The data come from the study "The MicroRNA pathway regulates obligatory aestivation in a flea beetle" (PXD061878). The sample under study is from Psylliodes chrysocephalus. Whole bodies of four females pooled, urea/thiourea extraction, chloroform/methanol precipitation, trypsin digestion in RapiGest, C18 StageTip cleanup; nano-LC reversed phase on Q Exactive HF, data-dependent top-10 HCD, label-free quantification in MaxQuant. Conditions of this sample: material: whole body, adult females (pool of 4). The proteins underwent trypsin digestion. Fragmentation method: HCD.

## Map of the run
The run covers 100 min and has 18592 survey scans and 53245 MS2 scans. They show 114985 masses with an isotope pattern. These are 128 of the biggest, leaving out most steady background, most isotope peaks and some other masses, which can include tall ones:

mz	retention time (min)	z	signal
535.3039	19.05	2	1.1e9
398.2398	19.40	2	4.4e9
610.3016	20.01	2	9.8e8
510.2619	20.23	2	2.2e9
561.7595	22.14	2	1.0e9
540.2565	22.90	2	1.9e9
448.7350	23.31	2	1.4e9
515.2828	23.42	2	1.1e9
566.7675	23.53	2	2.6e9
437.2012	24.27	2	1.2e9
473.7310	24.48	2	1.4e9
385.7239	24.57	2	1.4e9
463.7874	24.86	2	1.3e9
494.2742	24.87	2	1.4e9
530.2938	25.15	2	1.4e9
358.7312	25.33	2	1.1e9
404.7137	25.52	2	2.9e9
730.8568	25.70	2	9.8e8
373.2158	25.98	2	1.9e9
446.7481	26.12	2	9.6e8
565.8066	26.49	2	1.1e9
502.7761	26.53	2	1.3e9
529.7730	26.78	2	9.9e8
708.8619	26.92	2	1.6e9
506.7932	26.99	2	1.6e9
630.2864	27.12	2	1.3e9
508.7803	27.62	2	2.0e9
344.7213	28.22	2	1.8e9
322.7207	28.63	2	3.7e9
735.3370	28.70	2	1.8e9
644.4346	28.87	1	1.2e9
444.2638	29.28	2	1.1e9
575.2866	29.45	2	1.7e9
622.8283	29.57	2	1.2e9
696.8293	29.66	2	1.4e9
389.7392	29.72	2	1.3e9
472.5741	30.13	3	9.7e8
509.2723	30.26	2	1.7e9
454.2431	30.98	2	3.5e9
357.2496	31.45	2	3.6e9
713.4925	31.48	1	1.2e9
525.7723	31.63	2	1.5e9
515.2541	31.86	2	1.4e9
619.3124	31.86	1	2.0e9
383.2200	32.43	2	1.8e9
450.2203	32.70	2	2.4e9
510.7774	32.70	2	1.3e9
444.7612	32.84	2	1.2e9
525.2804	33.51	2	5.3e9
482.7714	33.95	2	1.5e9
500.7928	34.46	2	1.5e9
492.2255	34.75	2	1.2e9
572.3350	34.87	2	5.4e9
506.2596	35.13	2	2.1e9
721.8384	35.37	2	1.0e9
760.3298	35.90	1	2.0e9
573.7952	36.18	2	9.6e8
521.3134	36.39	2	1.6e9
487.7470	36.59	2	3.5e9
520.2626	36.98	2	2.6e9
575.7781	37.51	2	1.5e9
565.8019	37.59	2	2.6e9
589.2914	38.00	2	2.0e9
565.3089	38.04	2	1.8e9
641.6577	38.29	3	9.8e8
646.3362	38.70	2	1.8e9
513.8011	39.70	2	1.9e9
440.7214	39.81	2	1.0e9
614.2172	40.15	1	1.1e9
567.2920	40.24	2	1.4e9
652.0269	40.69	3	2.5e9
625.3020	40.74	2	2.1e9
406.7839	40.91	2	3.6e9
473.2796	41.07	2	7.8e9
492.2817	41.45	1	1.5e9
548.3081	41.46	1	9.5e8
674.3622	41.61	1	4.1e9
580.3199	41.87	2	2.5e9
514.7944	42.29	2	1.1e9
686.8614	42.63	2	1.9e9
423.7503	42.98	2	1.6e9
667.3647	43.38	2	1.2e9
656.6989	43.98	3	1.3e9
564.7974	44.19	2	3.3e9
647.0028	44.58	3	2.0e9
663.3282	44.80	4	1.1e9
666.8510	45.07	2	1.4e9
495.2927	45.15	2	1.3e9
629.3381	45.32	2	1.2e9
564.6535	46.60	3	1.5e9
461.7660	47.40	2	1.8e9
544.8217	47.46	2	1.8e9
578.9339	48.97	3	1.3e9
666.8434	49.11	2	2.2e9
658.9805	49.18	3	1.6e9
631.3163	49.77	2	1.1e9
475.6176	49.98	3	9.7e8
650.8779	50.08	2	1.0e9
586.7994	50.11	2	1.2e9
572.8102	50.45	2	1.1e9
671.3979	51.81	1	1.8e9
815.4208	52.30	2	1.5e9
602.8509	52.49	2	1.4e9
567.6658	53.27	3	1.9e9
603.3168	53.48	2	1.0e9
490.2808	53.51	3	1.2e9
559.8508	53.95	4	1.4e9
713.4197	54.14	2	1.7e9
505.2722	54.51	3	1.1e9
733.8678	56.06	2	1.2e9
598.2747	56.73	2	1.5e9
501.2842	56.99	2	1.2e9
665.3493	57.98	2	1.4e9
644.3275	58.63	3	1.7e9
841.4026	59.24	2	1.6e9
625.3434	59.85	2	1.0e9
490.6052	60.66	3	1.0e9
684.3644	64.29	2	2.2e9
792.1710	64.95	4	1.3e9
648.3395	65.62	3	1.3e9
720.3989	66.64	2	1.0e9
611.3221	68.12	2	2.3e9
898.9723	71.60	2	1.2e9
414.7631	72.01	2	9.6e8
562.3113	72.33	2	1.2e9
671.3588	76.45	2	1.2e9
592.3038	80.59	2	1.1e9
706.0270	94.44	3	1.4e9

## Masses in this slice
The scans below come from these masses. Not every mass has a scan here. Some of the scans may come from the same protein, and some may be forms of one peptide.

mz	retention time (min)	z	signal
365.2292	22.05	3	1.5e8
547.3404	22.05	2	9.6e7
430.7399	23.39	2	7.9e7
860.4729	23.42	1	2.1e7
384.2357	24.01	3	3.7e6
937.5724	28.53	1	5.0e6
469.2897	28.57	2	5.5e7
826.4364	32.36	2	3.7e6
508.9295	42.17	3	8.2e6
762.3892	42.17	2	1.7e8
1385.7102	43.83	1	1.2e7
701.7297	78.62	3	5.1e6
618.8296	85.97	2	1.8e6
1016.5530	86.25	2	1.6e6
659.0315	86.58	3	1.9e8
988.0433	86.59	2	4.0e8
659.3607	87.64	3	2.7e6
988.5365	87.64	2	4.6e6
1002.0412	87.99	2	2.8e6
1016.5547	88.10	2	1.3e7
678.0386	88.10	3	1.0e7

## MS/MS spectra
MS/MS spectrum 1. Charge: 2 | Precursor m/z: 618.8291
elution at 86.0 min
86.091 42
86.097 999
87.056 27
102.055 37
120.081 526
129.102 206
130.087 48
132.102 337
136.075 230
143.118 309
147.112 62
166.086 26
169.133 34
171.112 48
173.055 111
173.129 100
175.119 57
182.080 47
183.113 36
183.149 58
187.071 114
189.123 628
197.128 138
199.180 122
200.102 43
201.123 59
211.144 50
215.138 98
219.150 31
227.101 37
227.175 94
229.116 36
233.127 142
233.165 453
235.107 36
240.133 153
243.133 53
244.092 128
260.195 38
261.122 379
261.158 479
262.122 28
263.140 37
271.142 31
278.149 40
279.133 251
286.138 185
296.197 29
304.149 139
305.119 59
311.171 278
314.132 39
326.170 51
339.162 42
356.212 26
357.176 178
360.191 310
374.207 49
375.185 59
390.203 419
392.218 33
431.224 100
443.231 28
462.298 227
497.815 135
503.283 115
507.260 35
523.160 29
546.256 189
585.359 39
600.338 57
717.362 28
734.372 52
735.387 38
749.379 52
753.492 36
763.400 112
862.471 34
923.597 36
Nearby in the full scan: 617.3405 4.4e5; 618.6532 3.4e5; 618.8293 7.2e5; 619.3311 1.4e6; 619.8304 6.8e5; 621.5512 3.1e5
Sequence: FLELPYVADGL, 99%
Source protein: Serpin domain-containing protein (PSYICH_LOCUS8965, A0A9P0GFL0)
Identified fragments: L/I immonium = 86.097; y2 = 189.123; F immonium = 120.081; b2 = 261.158; a2 = 233.165; b3 = 390.203; PY internal = 261.122; y1 = 132.102; PYV internal = 360.191; Y immonium = 136.075; PYVAD internal = 546.256; y3-H2O = 286.138; y4-H2O = 357.176; PY-CO internal = 233.127; y3 = 304.149; ADG internal = 244.092; b4 = 503.283; AD internal = 187.071; b6 = 763.400; DG internal = 173.055; LE-CO internal = 215.138; y4 = 375.185; LP-CO internal = 183.149; b5 = 600.338; LE internal = 243.133; y7 = 734.372; LP internal = 211.144; LPY internal = 374.207; y2-H2O = 171.112; E immonium = 102.055; YV internal = 263.140; b7 = 862.471

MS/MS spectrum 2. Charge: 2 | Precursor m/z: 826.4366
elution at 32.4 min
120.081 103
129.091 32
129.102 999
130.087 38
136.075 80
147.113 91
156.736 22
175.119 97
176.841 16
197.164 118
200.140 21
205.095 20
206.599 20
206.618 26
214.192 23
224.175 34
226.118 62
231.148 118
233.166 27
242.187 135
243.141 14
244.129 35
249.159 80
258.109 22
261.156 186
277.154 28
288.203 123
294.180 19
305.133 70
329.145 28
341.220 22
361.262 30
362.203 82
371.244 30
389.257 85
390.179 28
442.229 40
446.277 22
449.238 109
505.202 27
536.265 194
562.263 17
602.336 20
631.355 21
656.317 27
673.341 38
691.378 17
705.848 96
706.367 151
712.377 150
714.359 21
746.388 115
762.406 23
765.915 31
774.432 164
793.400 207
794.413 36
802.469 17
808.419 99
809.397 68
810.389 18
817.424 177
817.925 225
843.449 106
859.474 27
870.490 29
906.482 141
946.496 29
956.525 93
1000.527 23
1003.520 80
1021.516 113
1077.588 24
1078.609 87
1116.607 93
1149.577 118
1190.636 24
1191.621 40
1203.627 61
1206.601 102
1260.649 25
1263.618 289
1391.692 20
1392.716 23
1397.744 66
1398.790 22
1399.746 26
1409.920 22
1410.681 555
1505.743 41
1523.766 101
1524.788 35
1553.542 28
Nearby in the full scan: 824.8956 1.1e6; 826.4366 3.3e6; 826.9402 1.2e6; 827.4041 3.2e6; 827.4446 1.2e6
Sequence: KIFGGGADLSGLSSTNK, 99%
Source protein: Serpin domain-containing protein (PSYICH_LOCUS8965, A0A9P0GFL0)
Identified fragments: y1-H2O = 129.102; y15 = 1410.681; y14 = 1263.618; parent-NH3++ = 817.925; y8 = 793.400; y5 = 536.265; y2 = 261.156; parent-H2O++ = 817.424; y7 = 706.367; y9 = 906.482; b2 = 242.187; y12 = 1149.577; b8 = 746.388; y10 = 1021.516; y4 = 449.238; F immonium = 120.081; y13 = 1206.601; y16 = 1523.766; y15++ = 705.848; b12 = 1116.607; y1 = 147.113; b3 = 389.257; y3 = 362.203; b11 = 1003.520; b13 = 1203.627; b16 = 1505.743; y1-NH3 = 130.087; y2-NH3 = 244.129; b2-H2O = 224.175; a3 = 361.262; b3-H2O = 371.244; b10 = 946.496; b9 = 859.474; a2 = 214.192; b4 = 446.277; b7 = 631.355; b15 = 1391.692

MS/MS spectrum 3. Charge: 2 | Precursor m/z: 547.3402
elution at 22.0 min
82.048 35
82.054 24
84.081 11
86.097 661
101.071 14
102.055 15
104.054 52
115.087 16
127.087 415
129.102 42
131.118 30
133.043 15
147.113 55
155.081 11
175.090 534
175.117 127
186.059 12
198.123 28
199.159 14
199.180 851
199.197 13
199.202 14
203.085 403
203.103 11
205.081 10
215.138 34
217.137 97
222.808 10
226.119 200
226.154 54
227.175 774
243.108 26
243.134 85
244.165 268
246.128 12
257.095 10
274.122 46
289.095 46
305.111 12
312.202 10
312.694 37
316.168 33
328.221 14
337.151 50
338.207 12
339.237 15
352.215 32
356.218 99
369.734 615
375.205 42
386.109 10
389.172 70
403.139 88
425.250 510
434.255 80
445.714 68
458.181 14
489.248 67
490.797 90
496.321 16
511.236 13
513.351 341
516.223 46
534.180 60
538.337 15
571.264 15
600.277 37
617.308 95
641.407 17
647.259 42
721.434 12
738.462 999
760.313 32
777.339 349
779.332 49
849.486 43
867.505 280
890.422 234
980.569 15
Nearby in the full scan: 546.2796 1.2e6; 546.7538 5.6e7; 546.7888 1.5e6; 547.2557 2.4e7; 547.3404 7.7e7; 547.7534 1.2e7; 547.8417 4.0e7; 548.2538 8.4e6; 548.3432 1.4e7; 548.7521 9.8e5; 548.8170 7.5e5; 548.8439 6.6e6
Sequence: LLEPQPLKR, 99%
Source protein: Serpin domain-containing protein (PSYICH_LOCUS8965, A0A9P0GFL0)
Identified fragments: y6 = 738.462; a2 = 199.180; b2 = 227.175; L/I immonium = 86.097; y6++ = 369.734; y7-H2O++ = 425.250; y4 = 513.351; y7 = 867.505; PQ internal = 226.119; y1 = 175.117; b3 = 356.218; y8++ = 490.797; LE internal = 243.134; y7++ = 434.255; y7-H2O = 849.486; y5-NH3++ = 312.694; LE-CO internal = 215.138; PQ-CO internal = 198.123; y5 = 641.407; y4-NH3 = 496.321; E immonium = 102.055; PLK internal = 339.237; parent-H2O++ = 538.337; Q immonium = 101.071; a3 = 328.221; b3-H2O = 338.207; y6-NH3 = 721.434; K-NH3 immonium = 84.081

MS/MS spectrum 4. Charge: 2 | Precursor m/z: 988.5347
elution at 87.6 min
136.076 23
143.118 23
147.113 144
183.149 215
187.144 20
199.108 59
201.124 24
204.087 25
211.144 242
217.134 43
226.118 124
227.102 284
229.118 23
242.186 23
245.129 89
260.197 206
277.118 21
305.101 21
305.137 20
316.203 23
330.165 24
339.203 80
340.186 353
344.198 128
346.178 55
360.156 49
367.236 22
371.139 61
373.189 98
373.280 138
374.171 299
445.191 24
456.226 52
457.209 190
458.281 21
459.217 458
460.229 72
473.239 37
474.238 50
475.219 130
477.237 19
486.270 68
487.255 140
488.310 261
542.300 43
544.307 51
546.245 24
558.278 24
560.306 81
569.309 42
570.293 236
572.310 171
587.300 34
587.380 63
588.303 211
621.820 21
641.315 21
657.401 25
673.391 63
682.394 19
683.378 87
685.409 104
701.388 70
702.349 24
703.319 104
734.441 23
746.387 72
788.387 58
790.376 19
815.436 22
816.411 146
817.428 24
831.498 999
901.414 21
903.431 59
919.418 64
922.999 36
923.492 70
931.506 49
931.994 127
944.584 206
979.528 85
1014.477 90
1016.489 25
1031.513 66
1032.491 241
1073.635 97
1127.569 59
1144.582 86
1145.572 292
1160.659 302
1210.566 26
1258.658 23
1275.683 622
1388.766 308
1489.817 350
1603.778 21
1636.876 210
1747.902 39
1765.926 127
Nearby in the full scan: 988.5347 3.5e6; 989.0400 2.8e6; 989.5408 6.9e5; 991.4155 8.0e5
Sequence: LPQ[Deamidated]FTIDSEIPFVDILK, 99%
Source protein: Serpin domain-containing protein (PSYICH_LOCUS8965, A0A9P0GFL0)
Identified fragments: y7 = 831.498; y11 = 1275.683; b3 = 340.186; y13 = 1489.817; y12 = 1388.766; y10 = 1160.659; PQ[Deamidated]F internal = 374.171; b10 = 1145.572; PQ[Deamidated] internal = 227.102; y4 = 488.310; b2 = 211.144; b9 = 1032.491; b5-H2O = 570.293; a2 = 183.149; b5 = 588.303; y14 = 1636.876; y8 = 944.584; y2 = 260.197; PFVDI internal = 572.310; b7 = 816.411; y1 = 147.113; b4 = 487.255; y3 = 373.280; PQ[Deamidated]FT internal = 475.219; PFV internal = 344.198; y16++ = 931.994; y15 = 1765.926; b9-H2O = 1014.477; PF internal = 245.129; b6-H2O = 683.378; parent-H2O++ = 979.528; a5 = 560.306; b6 = 701.388; y5 = 587.380; a6 = 673.391; b10-H2O = 1127.569; PQ[Deamidated]-CO internal = 199.108; PF-CO internal = 217.134; y15-H2O = 1747.902; IDSE internal = 445.191; ID-CO internal = 201.124; TID internal = 330.165; y2-H2O = 242.186; y11-NH3 = 1258.658; ID internal = 229.118; y6 = 734.441; Q[Deamidated]F internal = 277.118; b14 = 1603.778; FTID internal = 477.237

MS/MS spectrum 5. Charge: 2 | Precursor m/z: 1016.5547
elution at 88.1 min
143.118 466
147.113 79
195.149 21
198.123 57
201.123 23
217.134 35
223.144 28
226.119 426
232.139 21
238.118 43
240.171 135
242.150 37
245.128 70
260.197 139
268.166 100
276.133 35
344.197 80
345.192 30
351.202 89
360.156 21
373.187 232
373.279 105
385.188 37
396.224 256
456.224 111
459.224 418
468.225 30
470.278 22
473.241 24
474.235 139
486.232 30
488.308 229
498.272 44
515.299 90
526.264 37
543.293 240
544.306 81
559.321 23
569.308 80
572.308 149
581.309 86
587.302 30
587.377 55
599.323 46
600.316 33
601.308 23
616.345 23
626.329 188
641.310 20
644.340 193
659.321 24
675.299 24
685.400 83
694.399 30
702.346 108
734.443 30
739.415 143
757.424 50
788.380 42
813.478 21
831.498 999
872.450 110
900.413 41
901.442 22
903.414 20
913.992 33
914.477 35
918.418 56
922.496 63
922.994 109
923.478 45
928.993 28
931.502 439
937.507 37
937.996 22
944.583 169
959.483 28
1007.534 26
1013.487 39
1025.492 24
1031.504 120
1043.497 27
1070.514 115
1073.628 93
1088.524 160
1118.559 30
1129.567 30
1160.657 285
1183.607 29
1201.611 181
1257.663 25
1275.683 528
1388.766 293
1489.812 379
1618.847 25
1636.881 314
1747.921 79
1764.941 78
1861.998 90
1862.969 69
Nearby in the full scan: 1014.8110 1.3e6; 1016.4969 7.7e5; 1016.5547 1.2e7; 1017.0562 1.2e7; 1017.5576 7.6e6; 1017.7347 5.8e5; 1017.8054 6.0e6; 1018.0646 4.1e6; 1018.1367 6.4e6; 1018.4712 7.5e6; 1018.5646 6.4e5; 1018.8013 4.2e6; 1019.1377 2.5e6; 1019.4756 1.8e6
Against scan 4, the neutral mass is about 56.04 Da heavier. Shared peaks include that scan's y6, y7, y8, y10, y11, y12, y13 and y14. Shifted by that mass: scan 4's b3 to 396.224, b4 to 543.293, b5 to 644.340, b6 to 757.424, b7 to 872.450.
Sequence: [Carbamidomethyl]-LPQFTIDSEIPFVDILK, 80%
Source protein: Serpin domain-containing protein (PSYICH_LOCUS8965, A0A9P0GFL0), if the peptide is right
Identified fragments: y7 = 831.498; y11 = 1275.683; a1 = 143.118; y16++ = 931.502; PQ internal = 226.119; PFVD internal = 459.224; y13 = 1489.812; y14 = 1636.881; y12 = 1388.766; y10 = 1160.657; b3 = 396.224; b4 = 543.293; PQF internal = 373.187; y4 = 488.308; b5 = 644.340; b5-H2O = 626.329; b10 = 1201.611; y8 = 944.583; b9 = 1088.524; PFVDI internal = 572.308; b6-H2O = 739.415; y2 = 260.197; PQFT internal = 474.235; a2 = 240.171; b9-H2O = 1070.514; b7 = 872.450; y16-NH3++ = 922.994; PQFTID internal = 702.346; y3 = 373.279; b2 = 268.166; y9 = 1073.628; a4 = 515.299; y16 = 1861.998; PFV internal = 344.197; y15-NH3 = 1747.921; y1 = 147.113; y15 = 1764.941; PF internal = 245.128; y16-H2O++ = 922.496; PQ-CO internal = 198.123; y5 = 587.377; b6 = 757.424; b4-NH3 = 526.264; PF-CO internal = 217.134; QF internal = 276.133; y6 = 734.443; b10-H2O = 1183.607; b8 = 959.483; y11-H2O = 1257.663; a5 = 616.345

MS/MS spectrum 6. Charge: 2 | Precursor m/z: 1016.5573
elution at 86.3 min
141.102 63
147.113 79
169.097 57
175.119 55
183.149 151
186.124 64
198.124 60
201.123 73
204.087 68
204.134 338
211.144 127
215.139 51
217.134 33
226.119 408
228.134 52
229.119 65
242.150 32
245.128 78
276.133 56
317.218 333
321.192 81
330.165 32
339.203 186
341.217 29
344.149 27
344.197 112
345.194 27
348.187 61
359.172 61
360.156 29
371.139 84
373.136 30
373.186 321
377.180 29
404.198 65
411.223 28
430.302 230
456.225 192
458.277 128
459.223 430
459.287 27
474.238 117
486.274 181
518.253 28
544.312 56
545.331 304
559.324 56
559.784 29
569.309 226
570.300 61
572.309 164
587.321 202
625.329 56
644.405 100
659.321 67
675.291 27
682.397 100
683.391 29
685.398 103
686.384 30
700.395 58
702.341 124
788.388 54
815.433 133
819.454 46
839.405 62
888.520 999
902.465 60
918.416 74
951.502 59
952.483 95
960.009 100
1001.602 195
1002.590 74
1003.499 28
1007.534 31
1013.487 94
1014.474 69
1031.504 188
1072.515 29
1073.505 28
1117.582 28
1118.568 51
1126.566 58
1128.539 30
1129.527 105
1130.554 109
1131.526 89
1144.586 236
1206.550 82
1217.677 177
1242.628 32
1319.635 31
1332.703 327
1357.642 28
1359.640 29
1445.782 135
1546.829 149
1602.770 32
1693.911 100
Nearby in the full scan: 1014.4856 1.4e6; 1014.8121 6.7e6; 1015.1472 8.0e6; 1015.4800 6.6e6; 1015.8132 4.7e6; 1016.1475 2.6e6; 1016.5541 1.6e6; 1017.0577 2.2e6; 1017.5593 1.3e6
Sequence: no confident match

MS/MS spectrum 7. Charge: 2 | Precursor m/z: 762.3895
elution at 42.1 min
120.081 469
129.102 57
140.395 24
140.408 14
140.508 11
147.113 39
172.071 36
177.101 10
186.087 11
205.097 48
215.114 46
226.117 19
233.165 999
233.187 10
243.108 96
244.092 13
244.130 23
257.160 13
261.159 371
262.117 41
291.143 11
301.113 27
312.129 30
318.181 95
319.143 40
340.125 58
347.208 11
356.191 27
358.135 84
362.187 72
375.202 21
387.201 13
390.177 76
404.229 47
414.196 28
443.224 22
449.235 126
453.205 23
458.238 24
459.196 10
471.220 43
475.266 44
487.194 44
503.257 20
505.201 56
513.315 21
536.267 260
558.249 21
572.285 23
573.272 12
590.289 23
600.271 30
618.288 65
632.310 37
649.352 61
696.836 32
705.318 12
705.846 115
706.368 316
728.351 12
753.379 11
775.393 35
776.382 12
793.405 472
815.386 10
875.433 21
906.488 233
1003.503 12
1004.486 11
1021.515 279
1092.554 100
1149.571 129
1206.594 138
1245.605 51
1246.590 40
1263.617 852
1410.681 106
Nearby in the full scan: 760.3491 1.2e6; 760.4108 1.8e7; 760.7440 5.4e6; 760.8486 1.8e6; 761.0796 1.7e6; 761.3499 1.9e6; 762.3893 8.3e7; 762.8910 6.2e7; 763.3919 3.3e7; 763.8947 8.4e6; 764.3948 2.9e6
Relative to scan 2, this peptide measures about 128.09 Da lighter. Recurring here: scan 2's y7, y8, y9, y10, y12, y13, y15 and y15++. Moved by the same mass: scan 2's b3 to 261.159 (b2 here), b4 to 318.181 (b3 here), b7 to 503.257 (b6 here), b8 to 618.288 (b7 here), b11 to 875.433 (b10 here).
Sequence: IFGGGADLSGLSSTNK, 99%
Source protein: Serpin domain-containing protein (PSYICH_LOCUS8965, A0A9P0GFL0)
Identified fragments: a2 = 233.165; b14 = 1263.617; y8 = 793.405; F immonium = 120.081; b2 = 261.159; y7 = 706.368; y10 = 1021.515; y5 = 536.267; y9 = 906.488; y13 = 1206.594; y12 = 1149.571; y4 = 449.235; y15++ = 705.846; y15 = 1410.681; y11 = 1092.554; GGGA internal = 243.108; b3 = 318.181; b7 = 618.288; y6 = 649.352; y1-H2O = 129.102; b14-H2O = 1245.605; FG internal = 205.097; a6 = 475.266; FGG internal = 262.117; y14-NH3 = 1246.590; y1 = 147.113; y14++ = 632.310; GGG internal = 172.071; y8-H2O = 775.393; y15-H2O++ = 696.836; b7-H2O = 600.271; GGAD internal = 301.113; a7 = 590.289; y2-NH3 = 244.130; b4 = 375.202; b10 = 875.433; b6 = 503.257; GAD internal = 244.092; y8-NH3 = 776.382; y10-H2O = 1003.503; y10-NH3 = 1004.486; a4 = 347.208; GGA internal = 186.087; parent-H2O++ = 753.379; FG-CO internal = 177.101

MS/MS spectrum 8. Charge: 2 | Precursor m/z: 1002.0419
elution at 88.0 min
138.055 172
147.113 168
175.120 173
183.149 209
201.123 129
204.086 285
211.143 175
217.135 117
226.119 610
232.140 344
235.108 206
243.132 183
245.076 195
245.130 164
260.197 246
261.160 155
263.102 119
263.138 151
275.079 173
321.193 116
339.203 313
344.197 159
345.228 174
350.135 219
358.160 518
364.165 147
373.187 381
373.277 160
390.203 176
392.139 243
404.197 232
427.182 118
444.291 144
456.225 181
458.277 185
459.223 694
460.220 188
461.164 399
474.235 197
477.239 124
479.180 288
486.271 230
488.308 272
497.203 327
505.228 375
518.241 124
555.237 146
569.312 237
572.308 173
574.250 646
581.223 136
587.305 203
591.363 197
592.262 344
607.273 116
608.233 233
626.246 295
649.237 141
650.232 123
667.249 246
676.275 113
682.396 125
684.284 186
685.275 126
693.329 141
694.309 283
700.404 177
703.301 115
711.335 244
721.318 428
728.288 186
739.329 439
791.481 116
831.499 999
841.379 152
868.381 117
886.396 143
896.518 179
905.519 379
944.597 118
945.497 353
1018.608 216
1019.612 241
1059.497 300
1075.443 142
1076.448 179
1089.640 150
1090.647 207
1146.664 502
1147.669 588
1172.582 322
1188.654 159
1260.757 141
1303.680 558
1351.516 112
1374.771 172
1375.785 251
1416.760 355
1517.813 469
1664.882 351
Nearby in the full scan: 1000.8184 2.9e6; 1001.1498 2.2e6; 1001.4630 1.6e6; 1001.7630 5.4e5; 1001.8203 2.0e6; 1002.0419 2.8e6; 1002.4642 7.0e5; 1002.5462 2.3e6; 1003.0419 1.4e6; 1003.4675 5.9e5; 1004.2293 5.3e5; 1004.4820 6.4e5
Relative to scan 4, this peptide measures about 27.01 Da heavier. Recurring here: scan 4's b2, y1, y2, y3, y4 and y7. Shifted by that mass, divided by the ion's charge: scan 4's b9 to 1059.497, b10 to 1172.582, y16++ to 945.497.
Sequence: LPQFTIDS[Formyl]EIPFVDILK, 90%
Source protein: Serpin domain-containing protein (PSYICH_LOCUS8965, A0A9P0GFL0)
Identified fragments: y7 = 831.499; PFVD internal = 459.223; y11 = 1303.680; S[Formyl]EI internal = 358.160; y13 = 1517.813; PQF internal = 373.187; y12 = 1416.760; y16++ = 945.497; y14 = 1664.882; b10 = 1172.582; b3 = 339.203; b9 = 1059.497; y4 = 488.308; y2 = 260.197; b5-H2O = 569.312; b4 = 486.271; a2 = 183.149; PQFT internal = 474.235; a4 = 458.277; b6 = 700.404; b2 = 211.143; PFVDI internal = 572.308; y1 = 147.113; y3 = 373.277; y10 = 1188.654; PFV internal = 344.197; b6-H2O = 682.396; b3-H2O = 321.193

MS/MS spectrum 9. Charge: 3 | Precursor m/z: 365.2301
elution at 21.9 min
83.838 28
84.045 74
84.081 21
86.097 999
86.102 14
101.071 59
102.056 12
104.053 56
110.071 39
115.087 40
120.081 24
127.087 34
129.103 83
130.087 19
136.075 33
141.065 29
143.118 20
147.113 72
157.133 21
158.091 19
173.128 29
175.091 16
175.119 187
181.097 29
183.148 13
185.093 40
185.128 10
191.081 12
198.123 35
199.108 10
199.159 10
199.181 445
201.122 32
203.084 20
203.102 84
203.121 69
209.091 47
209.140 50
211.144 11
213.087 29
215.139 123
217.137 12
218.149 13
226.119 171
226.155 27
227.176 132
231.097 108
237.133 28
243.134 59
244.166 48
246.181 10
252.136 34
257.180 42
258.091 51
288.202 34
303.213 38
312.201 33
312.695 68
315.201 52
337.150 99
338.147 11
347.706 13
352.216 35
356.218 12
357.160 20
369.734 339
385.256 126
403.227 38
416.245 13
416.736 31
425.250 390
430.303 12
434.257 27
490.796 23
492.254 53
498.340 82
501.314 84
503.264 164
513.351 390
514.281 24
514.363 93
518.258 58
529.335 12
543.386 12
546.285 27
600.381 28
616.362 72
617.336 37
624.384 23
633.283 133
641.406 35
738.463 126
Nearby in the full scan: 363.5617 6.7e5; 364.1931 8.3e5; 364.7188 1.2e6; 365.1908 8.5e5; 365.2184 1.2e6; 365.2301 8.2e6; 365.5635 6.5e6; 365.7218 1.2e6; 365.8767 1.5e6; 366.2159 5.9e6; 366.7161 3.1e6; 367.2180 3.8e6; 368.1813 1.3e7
Same neutral mass as scan 3, in a different charge state and at about the same time. Recurring here: that scan's b3, y1, y4, y5, y6, y6++, y7++ and y8++.
Sequence: LLEPQPLKR, 99%
Source protein: Serpin domain-containing protein (PSYICH_LOCUS8965, A0A9P0GFL0)
Identified fragments: L/I immonium = 86.097; a2 = 199.181; y4 = 513.351; y7-H2O++ = 425.250; y6++ = 369.734; y1 = 175.119; PQ internal = 226.119; b2 = 227.176; y6 = 738.463; LE-CO internal = 215.139; E-H2O immonium = 84.045; y5-NH3++ = 312.695; LE internal = 243.134; Q immonium = 101.071; y4++ = 257.180; y2 = 303.213; y5 = 641.406; PQ-CO internal = 198.123; y7++ = 434.257; y5-NH3 = 624.384; y8++ = 490.796; K-NH3 immonium = 84.081; y1-NH3 = 158.091; PL-CO internal = 183.148; E immonium = 102.056; b3 = 356.218; PL internal = 211.144

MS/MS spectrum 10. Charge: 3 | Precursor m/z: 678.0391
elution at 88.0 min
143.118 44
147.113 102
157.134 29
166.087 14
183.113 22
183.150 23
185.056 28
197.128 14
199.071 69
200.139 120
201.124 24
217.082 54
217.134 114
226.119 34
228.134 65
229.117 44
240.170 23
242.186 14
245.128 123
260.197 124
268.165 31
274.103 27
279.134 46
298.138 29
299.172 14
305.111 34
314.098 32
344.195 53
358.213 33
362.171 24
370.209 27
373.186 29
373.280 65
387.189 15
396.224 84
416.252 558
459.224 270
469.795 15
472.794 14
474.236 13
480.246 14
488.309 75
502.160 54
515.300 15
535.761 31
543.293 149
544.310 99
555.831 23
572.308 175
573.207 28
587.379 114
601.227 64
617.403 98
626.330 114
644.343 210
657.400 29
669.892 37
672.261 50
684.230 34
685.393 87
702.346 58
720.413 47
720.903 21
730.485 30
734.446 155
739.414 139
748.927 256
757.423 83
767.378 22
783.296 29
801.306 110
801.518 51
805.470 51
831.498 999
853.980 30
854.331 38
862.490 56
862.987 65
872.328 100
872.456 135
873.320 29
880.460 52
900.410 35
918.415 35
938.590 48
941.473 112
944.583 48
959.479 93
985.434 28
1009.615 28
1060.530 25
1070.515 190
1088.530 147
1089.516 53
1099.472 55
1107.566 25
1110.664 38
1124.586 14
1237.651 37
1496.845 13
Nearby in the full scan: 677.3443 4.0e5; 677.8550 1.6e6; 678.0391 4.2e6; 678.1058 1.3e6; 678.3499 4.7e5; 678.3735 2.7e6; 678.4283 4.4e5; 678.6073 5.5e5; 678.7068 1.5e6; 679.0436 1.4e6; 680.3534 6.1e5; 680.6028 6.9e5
Relative to scan 8, this peptide measures about 29.03 Da heavier. Shared peaks include scan 8's y1, y2, y3, y4 and y7. Shifted by that mass: scan 8's b9 to 1088.530.
Sequence: [Carbamidomethyl]-LPQFTIDSEIPFVDILK, 75%
Source protein: Serpin domain-containing protein (PSYICH_LOCUS8965, A0A9P0GFL0), if the peptide is right
Identified fragments: y7 = 831.498; y7++ = 416.252; PFVD internal = 459.224; b5 = 644.343; b9-H2O = 1070.515; PFVDI internal = 572.308; y6 = 734.446; b4 = 543.293; b9 = 1088.530; b6-H2O = 739.414; b7 = 872.456; y2 = 260.197; PF internal = 245.128; y5 = 587.379; b5-H2O = 626.330; PF-CO internal = 217.134; b8-H2O = 941.473; y1 = 147.113; b8 = 959.479; PFVDIL internal = 685.393; b3 = 396.224; b6 = 757.423; y4 = 488.309; SE-H2O internal = 199.071; y3 = 373.280; PQFTID internal = 702.346; SE internal = 217.082; PFV internal = 344.195; y8 = 944.583; ID internal = 229.117; a1 = 143.118; PQ internal = 226.119; IPF internal = 358.213; b2 = 268.165; PQF internal = 373.186; a9 = 1060.530; ID-CO internal = 201.124; FVD internal = 362.171; a2 = 240.170; a4 = 515.300; y8++ = 472.794; y2-H2O = 242.186; PQFT internal = 474.236

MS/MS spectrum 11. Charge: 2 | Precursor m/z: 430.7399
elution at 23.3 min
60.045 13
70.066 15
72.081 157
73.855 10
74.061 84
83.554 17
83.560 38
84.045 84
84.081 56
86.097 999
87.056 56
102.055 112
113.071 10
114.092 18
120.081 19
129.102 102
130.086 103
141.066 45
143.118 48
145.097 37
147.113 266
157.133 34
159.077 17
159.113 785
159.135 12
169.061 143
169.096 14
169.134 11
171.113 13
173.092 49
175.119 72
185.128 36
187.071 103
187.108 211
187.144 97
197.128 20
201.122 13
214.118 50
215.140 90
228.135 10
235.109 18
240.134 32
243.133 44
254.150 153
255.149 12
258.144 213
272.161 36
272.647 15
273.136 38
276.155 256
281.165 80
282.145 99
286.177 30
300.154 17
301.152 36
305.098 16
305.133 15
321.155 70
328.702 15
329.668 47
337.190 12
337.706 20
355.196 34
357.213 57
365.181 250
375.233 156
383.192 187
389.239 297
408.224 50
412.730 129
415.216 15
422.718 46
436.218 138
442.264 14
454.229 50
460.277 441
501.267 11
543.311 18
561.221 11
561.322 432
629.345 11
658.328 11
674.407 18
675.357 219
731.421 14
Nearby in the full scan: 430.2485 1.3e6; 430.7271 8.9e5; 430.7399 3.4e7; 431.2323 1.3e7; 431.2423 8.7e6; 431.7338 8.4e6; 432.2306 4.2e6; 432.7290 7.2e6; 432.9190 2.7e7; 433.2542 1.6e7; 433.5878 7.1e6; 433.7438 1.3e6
Sequence: EGLTALEK, 99%
Source protein: Serpin domain-containing protein (PSYICH_LOCUS8965, A0A9P0GFL0)
Identified fragments: L/I immonium = 86.097; y4 = 460.277; y5 = 561.322; y3 = 389.239; y1 = 147.113; y2 = 276.155; y2-H2O = 258.144; b4-H2O = 383.192; b2-H2O = 169.061; a1 = 102.055; b2 = 187.071; y1-NH3 = 130.086; y1-H2O = 129.102; b3-H2O = 282.145; LT-CO internal = 187.144; LT internal = 215.140; E-H2O immonium = 84.045; T immonium = 74.061; y5++ = 281.165; y7-H2O++ = 357.213; K-NH3 immonium = 84.081; b5-H2O = 454.229; TA internal = 173.092; GL-CO internal = 143.118; LE internal = 243.133; TA-CO internal = 145.097; a3 = 272.161; AL internal = 185.128; AL-CO internal = 157.133; LTA internal = 286.177; y6++ = 337.706; LT-H2O internal = 197.128; y5-H2O = 543.311; y6 = 674.407; a2 = 159.077; b3 = 300.154; y6-H2O++ = 328.702; TALE internal = 415.216; y4-H2O = 442.264; y7 = 731.421; GL internal = 171.113

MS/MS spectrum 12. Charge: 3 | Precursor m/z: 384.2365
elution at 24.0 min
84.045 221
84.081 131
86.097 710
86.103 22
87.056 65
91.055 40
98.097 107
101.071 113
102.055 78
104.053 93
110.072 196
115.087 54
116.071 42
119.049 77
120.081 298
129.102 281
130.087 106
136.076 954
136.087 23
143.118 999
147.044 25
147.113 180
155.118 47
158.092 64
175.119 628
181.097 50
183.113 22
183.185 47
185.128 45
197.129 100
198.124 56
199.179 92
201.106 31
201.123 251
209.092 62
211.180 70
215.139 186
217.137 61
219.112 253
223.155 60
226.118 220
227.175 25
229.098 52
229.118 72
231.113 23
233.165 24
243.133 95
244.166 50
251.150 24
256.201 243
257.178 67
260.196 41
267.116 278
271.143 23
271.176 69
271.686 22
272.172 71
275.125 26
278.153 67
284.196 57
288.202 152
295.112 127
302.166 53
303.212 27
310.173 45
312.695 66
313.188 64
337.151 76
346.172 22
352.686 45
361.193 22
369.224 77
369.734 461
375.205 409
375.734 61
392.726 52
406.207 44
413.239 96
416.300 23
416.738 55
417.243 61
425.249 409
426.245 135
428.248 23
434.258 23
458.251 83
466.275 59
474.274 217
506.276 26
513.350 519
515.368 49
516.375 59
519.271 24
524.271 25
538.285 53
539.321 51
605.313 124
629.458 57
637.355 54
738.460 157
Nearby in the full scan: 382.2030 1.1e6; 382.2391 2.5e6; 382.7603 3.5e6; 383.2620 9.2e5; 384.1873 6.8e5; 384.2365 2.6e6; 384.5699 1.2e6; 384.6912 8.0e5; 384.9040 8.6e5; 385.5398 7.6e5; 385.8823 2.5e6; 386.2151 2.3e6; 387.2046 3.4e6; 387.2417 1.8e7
Compared with scan 9, this peptide measures about 57.02 Da heavier. Shared peaks include that scan's y1, y2, y4, y4++, y6, y6++ and y7++. Shifted by that mass: scan 9's b2 to 284.196, b3 to 413.239.
Sequence: [Carbamidomethyl]-LLEPQPLKR, 60%
Source protein: Serpin domain-containing protein (PSYICH_LOCUS8965, A0A9P0GFL0), if the peptide is right
Identified fragments: a1 = 143.118; L/I immonium = 86.097; y1 = 175.119; y4 = 513.350; y6++ = 369.734; y7-H2O++ = 425.249; a2 = 256.201; E-H2O immonium = 84.045; y6 = 738.460; K-NH3 immonium = 84.081; Q immonium = 101.071; b3 = 413.239; E immonium = 102.055; y4++ = 257.178; y5-NH3++ = 312.695; y1-NH3 = 158.092; b2 = 284.196; y2 = 303.212; y7++ = 434.258; y3 = 416.300

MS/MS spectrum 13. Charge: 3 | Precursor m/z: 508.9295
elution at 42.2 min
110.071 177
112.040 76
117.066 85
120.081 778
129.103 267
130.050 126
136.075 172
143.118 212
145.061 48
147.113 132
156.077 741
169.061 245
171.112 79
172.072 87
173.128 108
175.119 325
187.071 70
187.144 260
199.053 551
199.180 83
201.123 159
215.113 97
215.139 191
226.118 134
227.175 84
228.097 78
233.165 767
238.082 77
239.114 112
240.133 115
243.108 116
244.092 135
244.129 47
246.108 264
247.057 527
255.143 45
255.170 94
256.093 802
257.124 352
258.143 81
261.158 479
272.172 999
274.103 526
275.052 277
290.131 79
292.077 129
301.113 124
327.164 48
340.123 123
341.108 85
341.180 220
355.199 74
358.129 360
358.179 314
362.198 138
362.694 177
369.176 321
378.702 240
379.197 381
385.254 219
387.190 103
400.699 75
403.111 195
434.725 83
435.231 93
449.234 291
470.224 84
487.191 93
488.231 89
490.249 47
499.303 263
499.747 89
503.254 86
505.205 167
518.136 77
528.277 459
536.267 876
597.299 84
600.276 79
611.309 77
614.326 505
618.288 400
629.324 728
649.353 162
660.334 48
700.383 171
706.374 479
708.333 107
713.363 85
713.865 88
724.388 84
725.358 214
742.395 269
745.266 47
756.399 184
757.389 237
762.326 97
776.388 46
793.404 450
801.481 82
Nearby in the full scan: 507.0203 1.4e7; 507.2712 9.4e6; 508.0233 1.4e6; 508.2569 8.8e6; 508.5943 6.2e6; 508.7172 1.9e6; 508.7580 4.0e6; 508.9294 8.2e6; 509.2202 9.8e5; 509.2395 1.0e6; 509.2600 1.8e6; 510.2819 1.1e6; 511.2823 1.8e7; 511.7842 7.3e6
Sequence: IFGGGADLSGLSSTNK selected as M+1, 99%
Source protein: Serpin domain-containing protein (PSYICH_LOCUS8965, A0A9P0GFL0)
Identified fragments: y5 = 536.267; F immonium = 120.081; a2 = 233.165; b2 = 261.158; y7 = 706.374; y8 = 793.404; b7 = 618.288; y4 = 449.234; y1-H2O = 129.103; y6 = 649.353; y3 = 362.198; GAD internal = 244.092; y1 = 147.113; GGAD internal = 301.113; GGGA internal = 243.108; LSG-H2O internal = 240.133; ADLS internal = 387.190; GGG internal = 172.072; b6 = 503.254; b8-H2O = 713.363; LSG internal = 258.143; b7-H2O = 600.276; y2-NH3 = 244.129; y8-NH3 = 776.388

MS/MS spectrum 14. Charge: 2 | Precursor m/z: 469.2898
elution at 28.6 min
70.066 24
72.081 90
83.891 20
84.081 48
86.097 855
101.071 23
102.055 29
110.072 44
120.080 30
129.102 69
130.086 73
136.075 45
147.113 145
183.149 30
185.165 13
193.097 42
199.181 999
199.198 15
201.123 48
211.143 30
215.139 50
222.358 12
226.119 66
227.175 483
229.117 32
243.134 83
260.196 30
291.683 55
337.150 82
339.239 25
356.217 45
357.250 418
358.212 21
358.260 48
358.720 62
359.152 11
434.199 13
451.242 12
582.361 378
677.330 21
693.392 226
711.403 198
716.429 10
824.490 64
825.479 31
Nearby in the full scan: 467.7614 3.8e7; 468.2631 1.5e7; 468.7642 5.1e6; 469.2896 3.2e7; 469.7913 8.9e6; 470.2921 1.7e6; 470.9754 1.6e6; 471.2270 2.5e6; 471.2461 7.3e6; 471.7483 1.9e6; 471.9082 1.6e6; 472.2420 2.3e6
Compared with scan 3, the neutral mass is about 156.10 Da lighter. Shared peaks include that scan's b2 and b3. Shifted by that mass, divided by the ion's charge: scan 3's y4 to 357.250 (y3 here), y6 to 582.361 (y5 here), y6++ to 291.683 (y5++ here), y7 to 711.403 (y6 here).
Sequence: LLEPQPLK, 99%
Source protein: Serpin domain-containing protein (PSYICH_LOCUS8965, A0A9P0GFL0)
Identified fragments: a2 = 199.181; L/I immonium = 86.097; b2 = 227.175; y3 = 357.250; y5 = 582.361; y6-H2O = 693.392; y6 = 711.403; y1 = 147.113; LE internal = 243.134; y1-NH3 = 130.086; y1-H2O = 129.102; PQ internal = 226.119; y7 = 824.490; y5++ = 291.683; LE-CO internal = 215.139; K-NH3 immonium = 84.081; b3 = 356.217; PL-CO internal = 183.149; PL internal = 211.143; y2 = 260.196; E immonium = 102.055; y3-H2O = 339.239; P immonium = 70.066; Q immonium = 101.071

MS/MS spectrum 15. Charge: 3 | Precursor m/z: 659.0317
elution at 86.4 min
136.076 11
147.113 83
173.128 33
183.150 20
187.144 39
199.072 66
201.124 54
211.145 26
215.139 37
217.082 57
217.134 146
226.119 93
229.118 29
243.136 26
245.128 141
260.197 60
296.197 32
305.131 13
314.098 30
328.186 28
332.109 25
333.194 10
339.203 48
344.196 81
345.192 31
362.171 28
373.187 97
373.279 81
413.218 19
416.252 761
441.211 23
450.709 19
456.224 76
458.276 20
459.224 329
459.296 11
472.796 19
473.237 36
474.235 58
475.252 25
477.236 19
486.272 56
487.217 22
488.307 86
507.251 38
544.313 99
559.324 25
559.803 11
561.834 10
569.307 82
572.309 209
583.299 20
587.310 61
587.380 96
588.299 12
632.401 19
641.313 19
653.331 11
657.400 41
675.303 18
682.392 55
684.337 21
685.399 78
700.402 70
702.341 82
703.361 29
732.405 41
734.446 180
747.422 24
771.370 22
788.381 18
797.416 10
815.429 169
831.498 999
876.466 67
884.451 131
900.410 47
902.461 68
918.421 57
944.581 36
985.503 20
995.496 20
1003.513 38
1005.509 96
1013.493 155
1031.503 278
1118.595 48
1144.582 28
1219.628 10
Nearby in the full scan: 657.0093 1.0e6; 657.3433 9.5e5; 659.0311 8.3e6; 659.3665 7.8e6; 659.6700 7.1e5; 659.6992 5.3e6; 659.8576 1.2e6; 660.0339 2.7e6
Compared with scan 4, this peptide measures about 0.98 Da lighter. Recurring here: that scan's y1, y2, y3, y4, y5, y6, y7 and y8. Shifted by that mass: that scan's b3 to 339.203, b4 to 486.272, b6 to 700.402, b7 to 815.429, b9 to 1031.503.
Sequence: LPQFTIDSEIPFVDILK, 98%
Source protein: Serpin domain-containing protein (PSYICH_LOCUS8965, A0A9P0GFL0)
Identified fragments: y7 = 831.498; y7++ = 416.252; PFVD internal = 459.224; b9 = 1031.503; PFVDI internal = 572.309; y6 = 734.446; b7 = 815.429; b9-H2O = 1013.493; PF-CO internal = 217.134; PF internal = 245.128; b8-H2O = 884.451; PQF internal = 373.187; y5 = 587.380; PQ internal = 226.119; y4 = 488.307; y1 = 147.113; PQFTID internal = 702.341; b5-H2O = 569.307; PFV internal = 344.196; y3 = 373.279; b6 = 700.402; b8 = 902.461; SE-H2O internal = 199.072; y2 = 260.197; PQFT internal = 474.235; SE internal = 217.082; b4 = 486.272; b6-H2O = 682.392; b3 = 339.203; y3++ = 187.144; a9 = 1003.513; TI internal = 215.139; y8 = 944.581; DSE-H2O internal = 314.098; ID internal = 229.118; VDI internal = 328.186; b10 = 1144.582; FVD internal = 362.171; EI internal = 243.136; b2 = 211.145; DSE internal = 332.109; FVDI internal = 475.252; a2 = 183.150; a4 = 458.276; y8++ = 472.796; FTID internal = 477.236; b7-H2O = 797.416
Likely interfering peptide: VTIEEDGTITIK (2+), giving b2 = 201.124; y6 = 632.401; y7 = 747.422; y8 = 876.466; y9 = 1005.509; y10 = 1118.595

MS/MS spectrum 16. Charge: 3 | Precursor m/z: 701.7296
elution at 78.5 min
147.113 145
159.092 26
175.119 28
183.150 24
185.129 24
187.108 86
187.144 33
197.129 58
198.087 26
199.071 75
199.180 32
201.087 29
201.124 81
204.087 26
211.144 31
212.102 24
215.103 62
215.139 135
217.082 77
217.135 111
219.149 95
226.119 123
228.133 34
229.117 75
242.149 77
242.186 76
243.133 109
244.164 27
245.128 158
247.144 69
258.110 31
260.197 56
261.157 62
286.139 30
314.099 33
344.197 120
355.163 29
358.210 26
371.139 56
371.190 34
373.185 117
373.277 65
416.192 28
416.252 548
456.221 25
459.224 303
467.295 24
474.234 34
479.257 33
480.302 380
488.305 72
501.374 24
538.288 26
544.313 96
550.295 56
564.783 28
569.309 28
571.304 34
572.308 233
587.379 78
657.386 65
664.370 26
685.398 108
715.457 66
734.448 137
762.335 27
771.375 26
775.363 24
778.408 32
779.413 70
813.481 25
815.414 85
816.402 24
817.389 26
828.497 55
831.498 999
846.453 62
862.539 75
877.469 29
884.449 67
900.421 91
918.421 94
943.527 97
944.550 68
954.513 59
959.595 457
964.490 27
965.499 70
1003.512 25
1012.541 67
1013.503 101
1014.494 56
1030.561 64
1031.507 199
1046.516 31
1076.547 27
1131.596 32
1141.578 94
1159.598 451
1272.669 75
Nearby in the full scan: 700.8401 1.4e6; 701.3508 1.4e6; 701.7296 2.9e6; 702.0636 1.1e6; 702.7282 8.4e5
Against scan 15, the neutral mass is about 128.09 Da heavier. Shared peaks include that scan's y2, y3, y3++, y4, y5, y6, y7 and y7++. Moved by the same mass: scan 15's b3 to 467.295 (b4 here), b6 to 828.497 (b7 here), b7 to 943.527 (b8 here), b8 to 1030.561 (b9 here), b9 to 1159.598 (b10 here).
Sequence: KLPQFTIDSEIPFVDILK, 99%
Source protein: Serpin domain-containing protein (PSYICH_LOCUS8965, A0A9P0GFL0)
Identified fragments: y7 = 831.498; y7++ = 416.252; b10 = 1159.598; PFVD internal = 459.224; PFVDI internal = 572.308; y1 = 147.113; y6 = 734.448; PFV internal = 344.197; PQF internal = 373.185; b8 = 943.527; b10-H2O = 1141.578; y5 = 587.379; b2 = 242.186; y4 = 488.305; b9-H2O = 1012.541; y3 = 373.277; b9 = 1030.561; y2 = 260.197; b7 = 828.497; b10-H2O++ = 571.304; PQFT internal = 474.234; y3++ = 187.144; a10 = 1131.596; b6++ = 358.210; y7-H2O = 813.481; b4 = 467.295

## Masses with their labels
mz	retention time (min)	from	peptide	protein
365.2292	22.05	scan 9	LLEPQPLKR	Serpin domain-containing protein (A0A9P0GFL0)
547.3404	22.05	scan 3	LLEPQPLKR	Serpin domain-containing protein (A0A9P0GFL0)
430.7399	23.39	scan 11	EGLTALEK	Serpin domain-containing protein (A0A9P0GFL0)
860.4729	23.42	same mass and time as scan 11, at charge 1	EGLTALEK	Serpin domain-containing protein (A0A9P0GFL0)
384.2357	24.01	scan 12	[Carbamidomethyl]-LLEPQPLKR (uncertain)	Serpin domain-containing protein (A0A9P0GFL0), if the peptide is right
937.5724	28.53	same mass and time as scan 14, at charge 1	LLEPQPLK	Serpin domain-containing protein (A0A9P0GFL0)
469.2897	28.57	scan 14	LLEPQPLK	Serpin domain-containing protein (A0A9P0GFL0)
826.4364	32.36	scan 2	KIFGGGADLSGLSSTNK	Serpin domain-containing protein (A0A9P0GFL0)
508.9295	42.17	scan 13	IFGGGADLSGLSSTNK selected as M+1	Serpin domain-containing protein (A0A9P0GFL0)
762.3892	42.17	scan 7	IFGGGADLSGLSSTNK	Serpin domain-containing protein (A0A9P0GFL0)
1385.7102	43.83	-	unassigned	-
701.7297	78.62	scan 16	KLPQFTIDSEIPFVDILK	Serpin domain-containing protein (A0A9P0GFL0)
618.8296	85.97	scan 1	FLELPYVADGL	Serpin domain-containing protein (A0A9P0GFL0)
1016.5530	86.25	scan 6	unassigned	-
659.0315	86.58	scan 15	LPQFTIDSEIPFVDILK	Serpin domain-containing protein (A0A9P0GFL0)
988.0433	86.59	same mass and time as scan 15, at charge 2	LPQFTIDSEIPFVDILK	Serpin domain-containing protein (A0A9P0GFL0)
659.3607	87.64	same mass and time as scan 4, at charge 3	LPQ[Deamidated]FTIDSEIPFVDILK	Serpin domain-containing protein (A0A9P0GFL0)
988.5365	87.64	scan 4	LPQ[Deamidated]FTIDSEIPFVDILK	Serpin domain-containing protein (A0A9P0GFL0)
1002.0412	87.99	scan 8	LPQFTIDS[Formyl]EIPFVDILK	Serpin domain-containing protein (A0A9P0GFL0)
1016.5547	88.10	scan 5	[Carbamidomethyl]-LPQFTIDSEIPFVDILK (uncertain)	Serpin domain-containing protein (A0A9P0GFL0), if the peptide is right
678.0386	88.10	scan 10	[Carbamidomethyl]-LPQFTIDSEIPFVDILK (uncertain)	Serpin domain-containing protein (A0A9P0GFL0), if the peptide is right

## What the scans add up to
- Scans 1, 2, 3, 4, 7, 8, 9, 11, 13, 14, 15 and 16: 8 peptides of Serpin domain-containing protein (PSYICH_LOCUS8965, A0A9P0GFL0). These scans cover residues 238-248, 259-266, 271-279, 285-302 and 308-324 of its 397 residues. Scans 5, 10 and 12 may belong here too.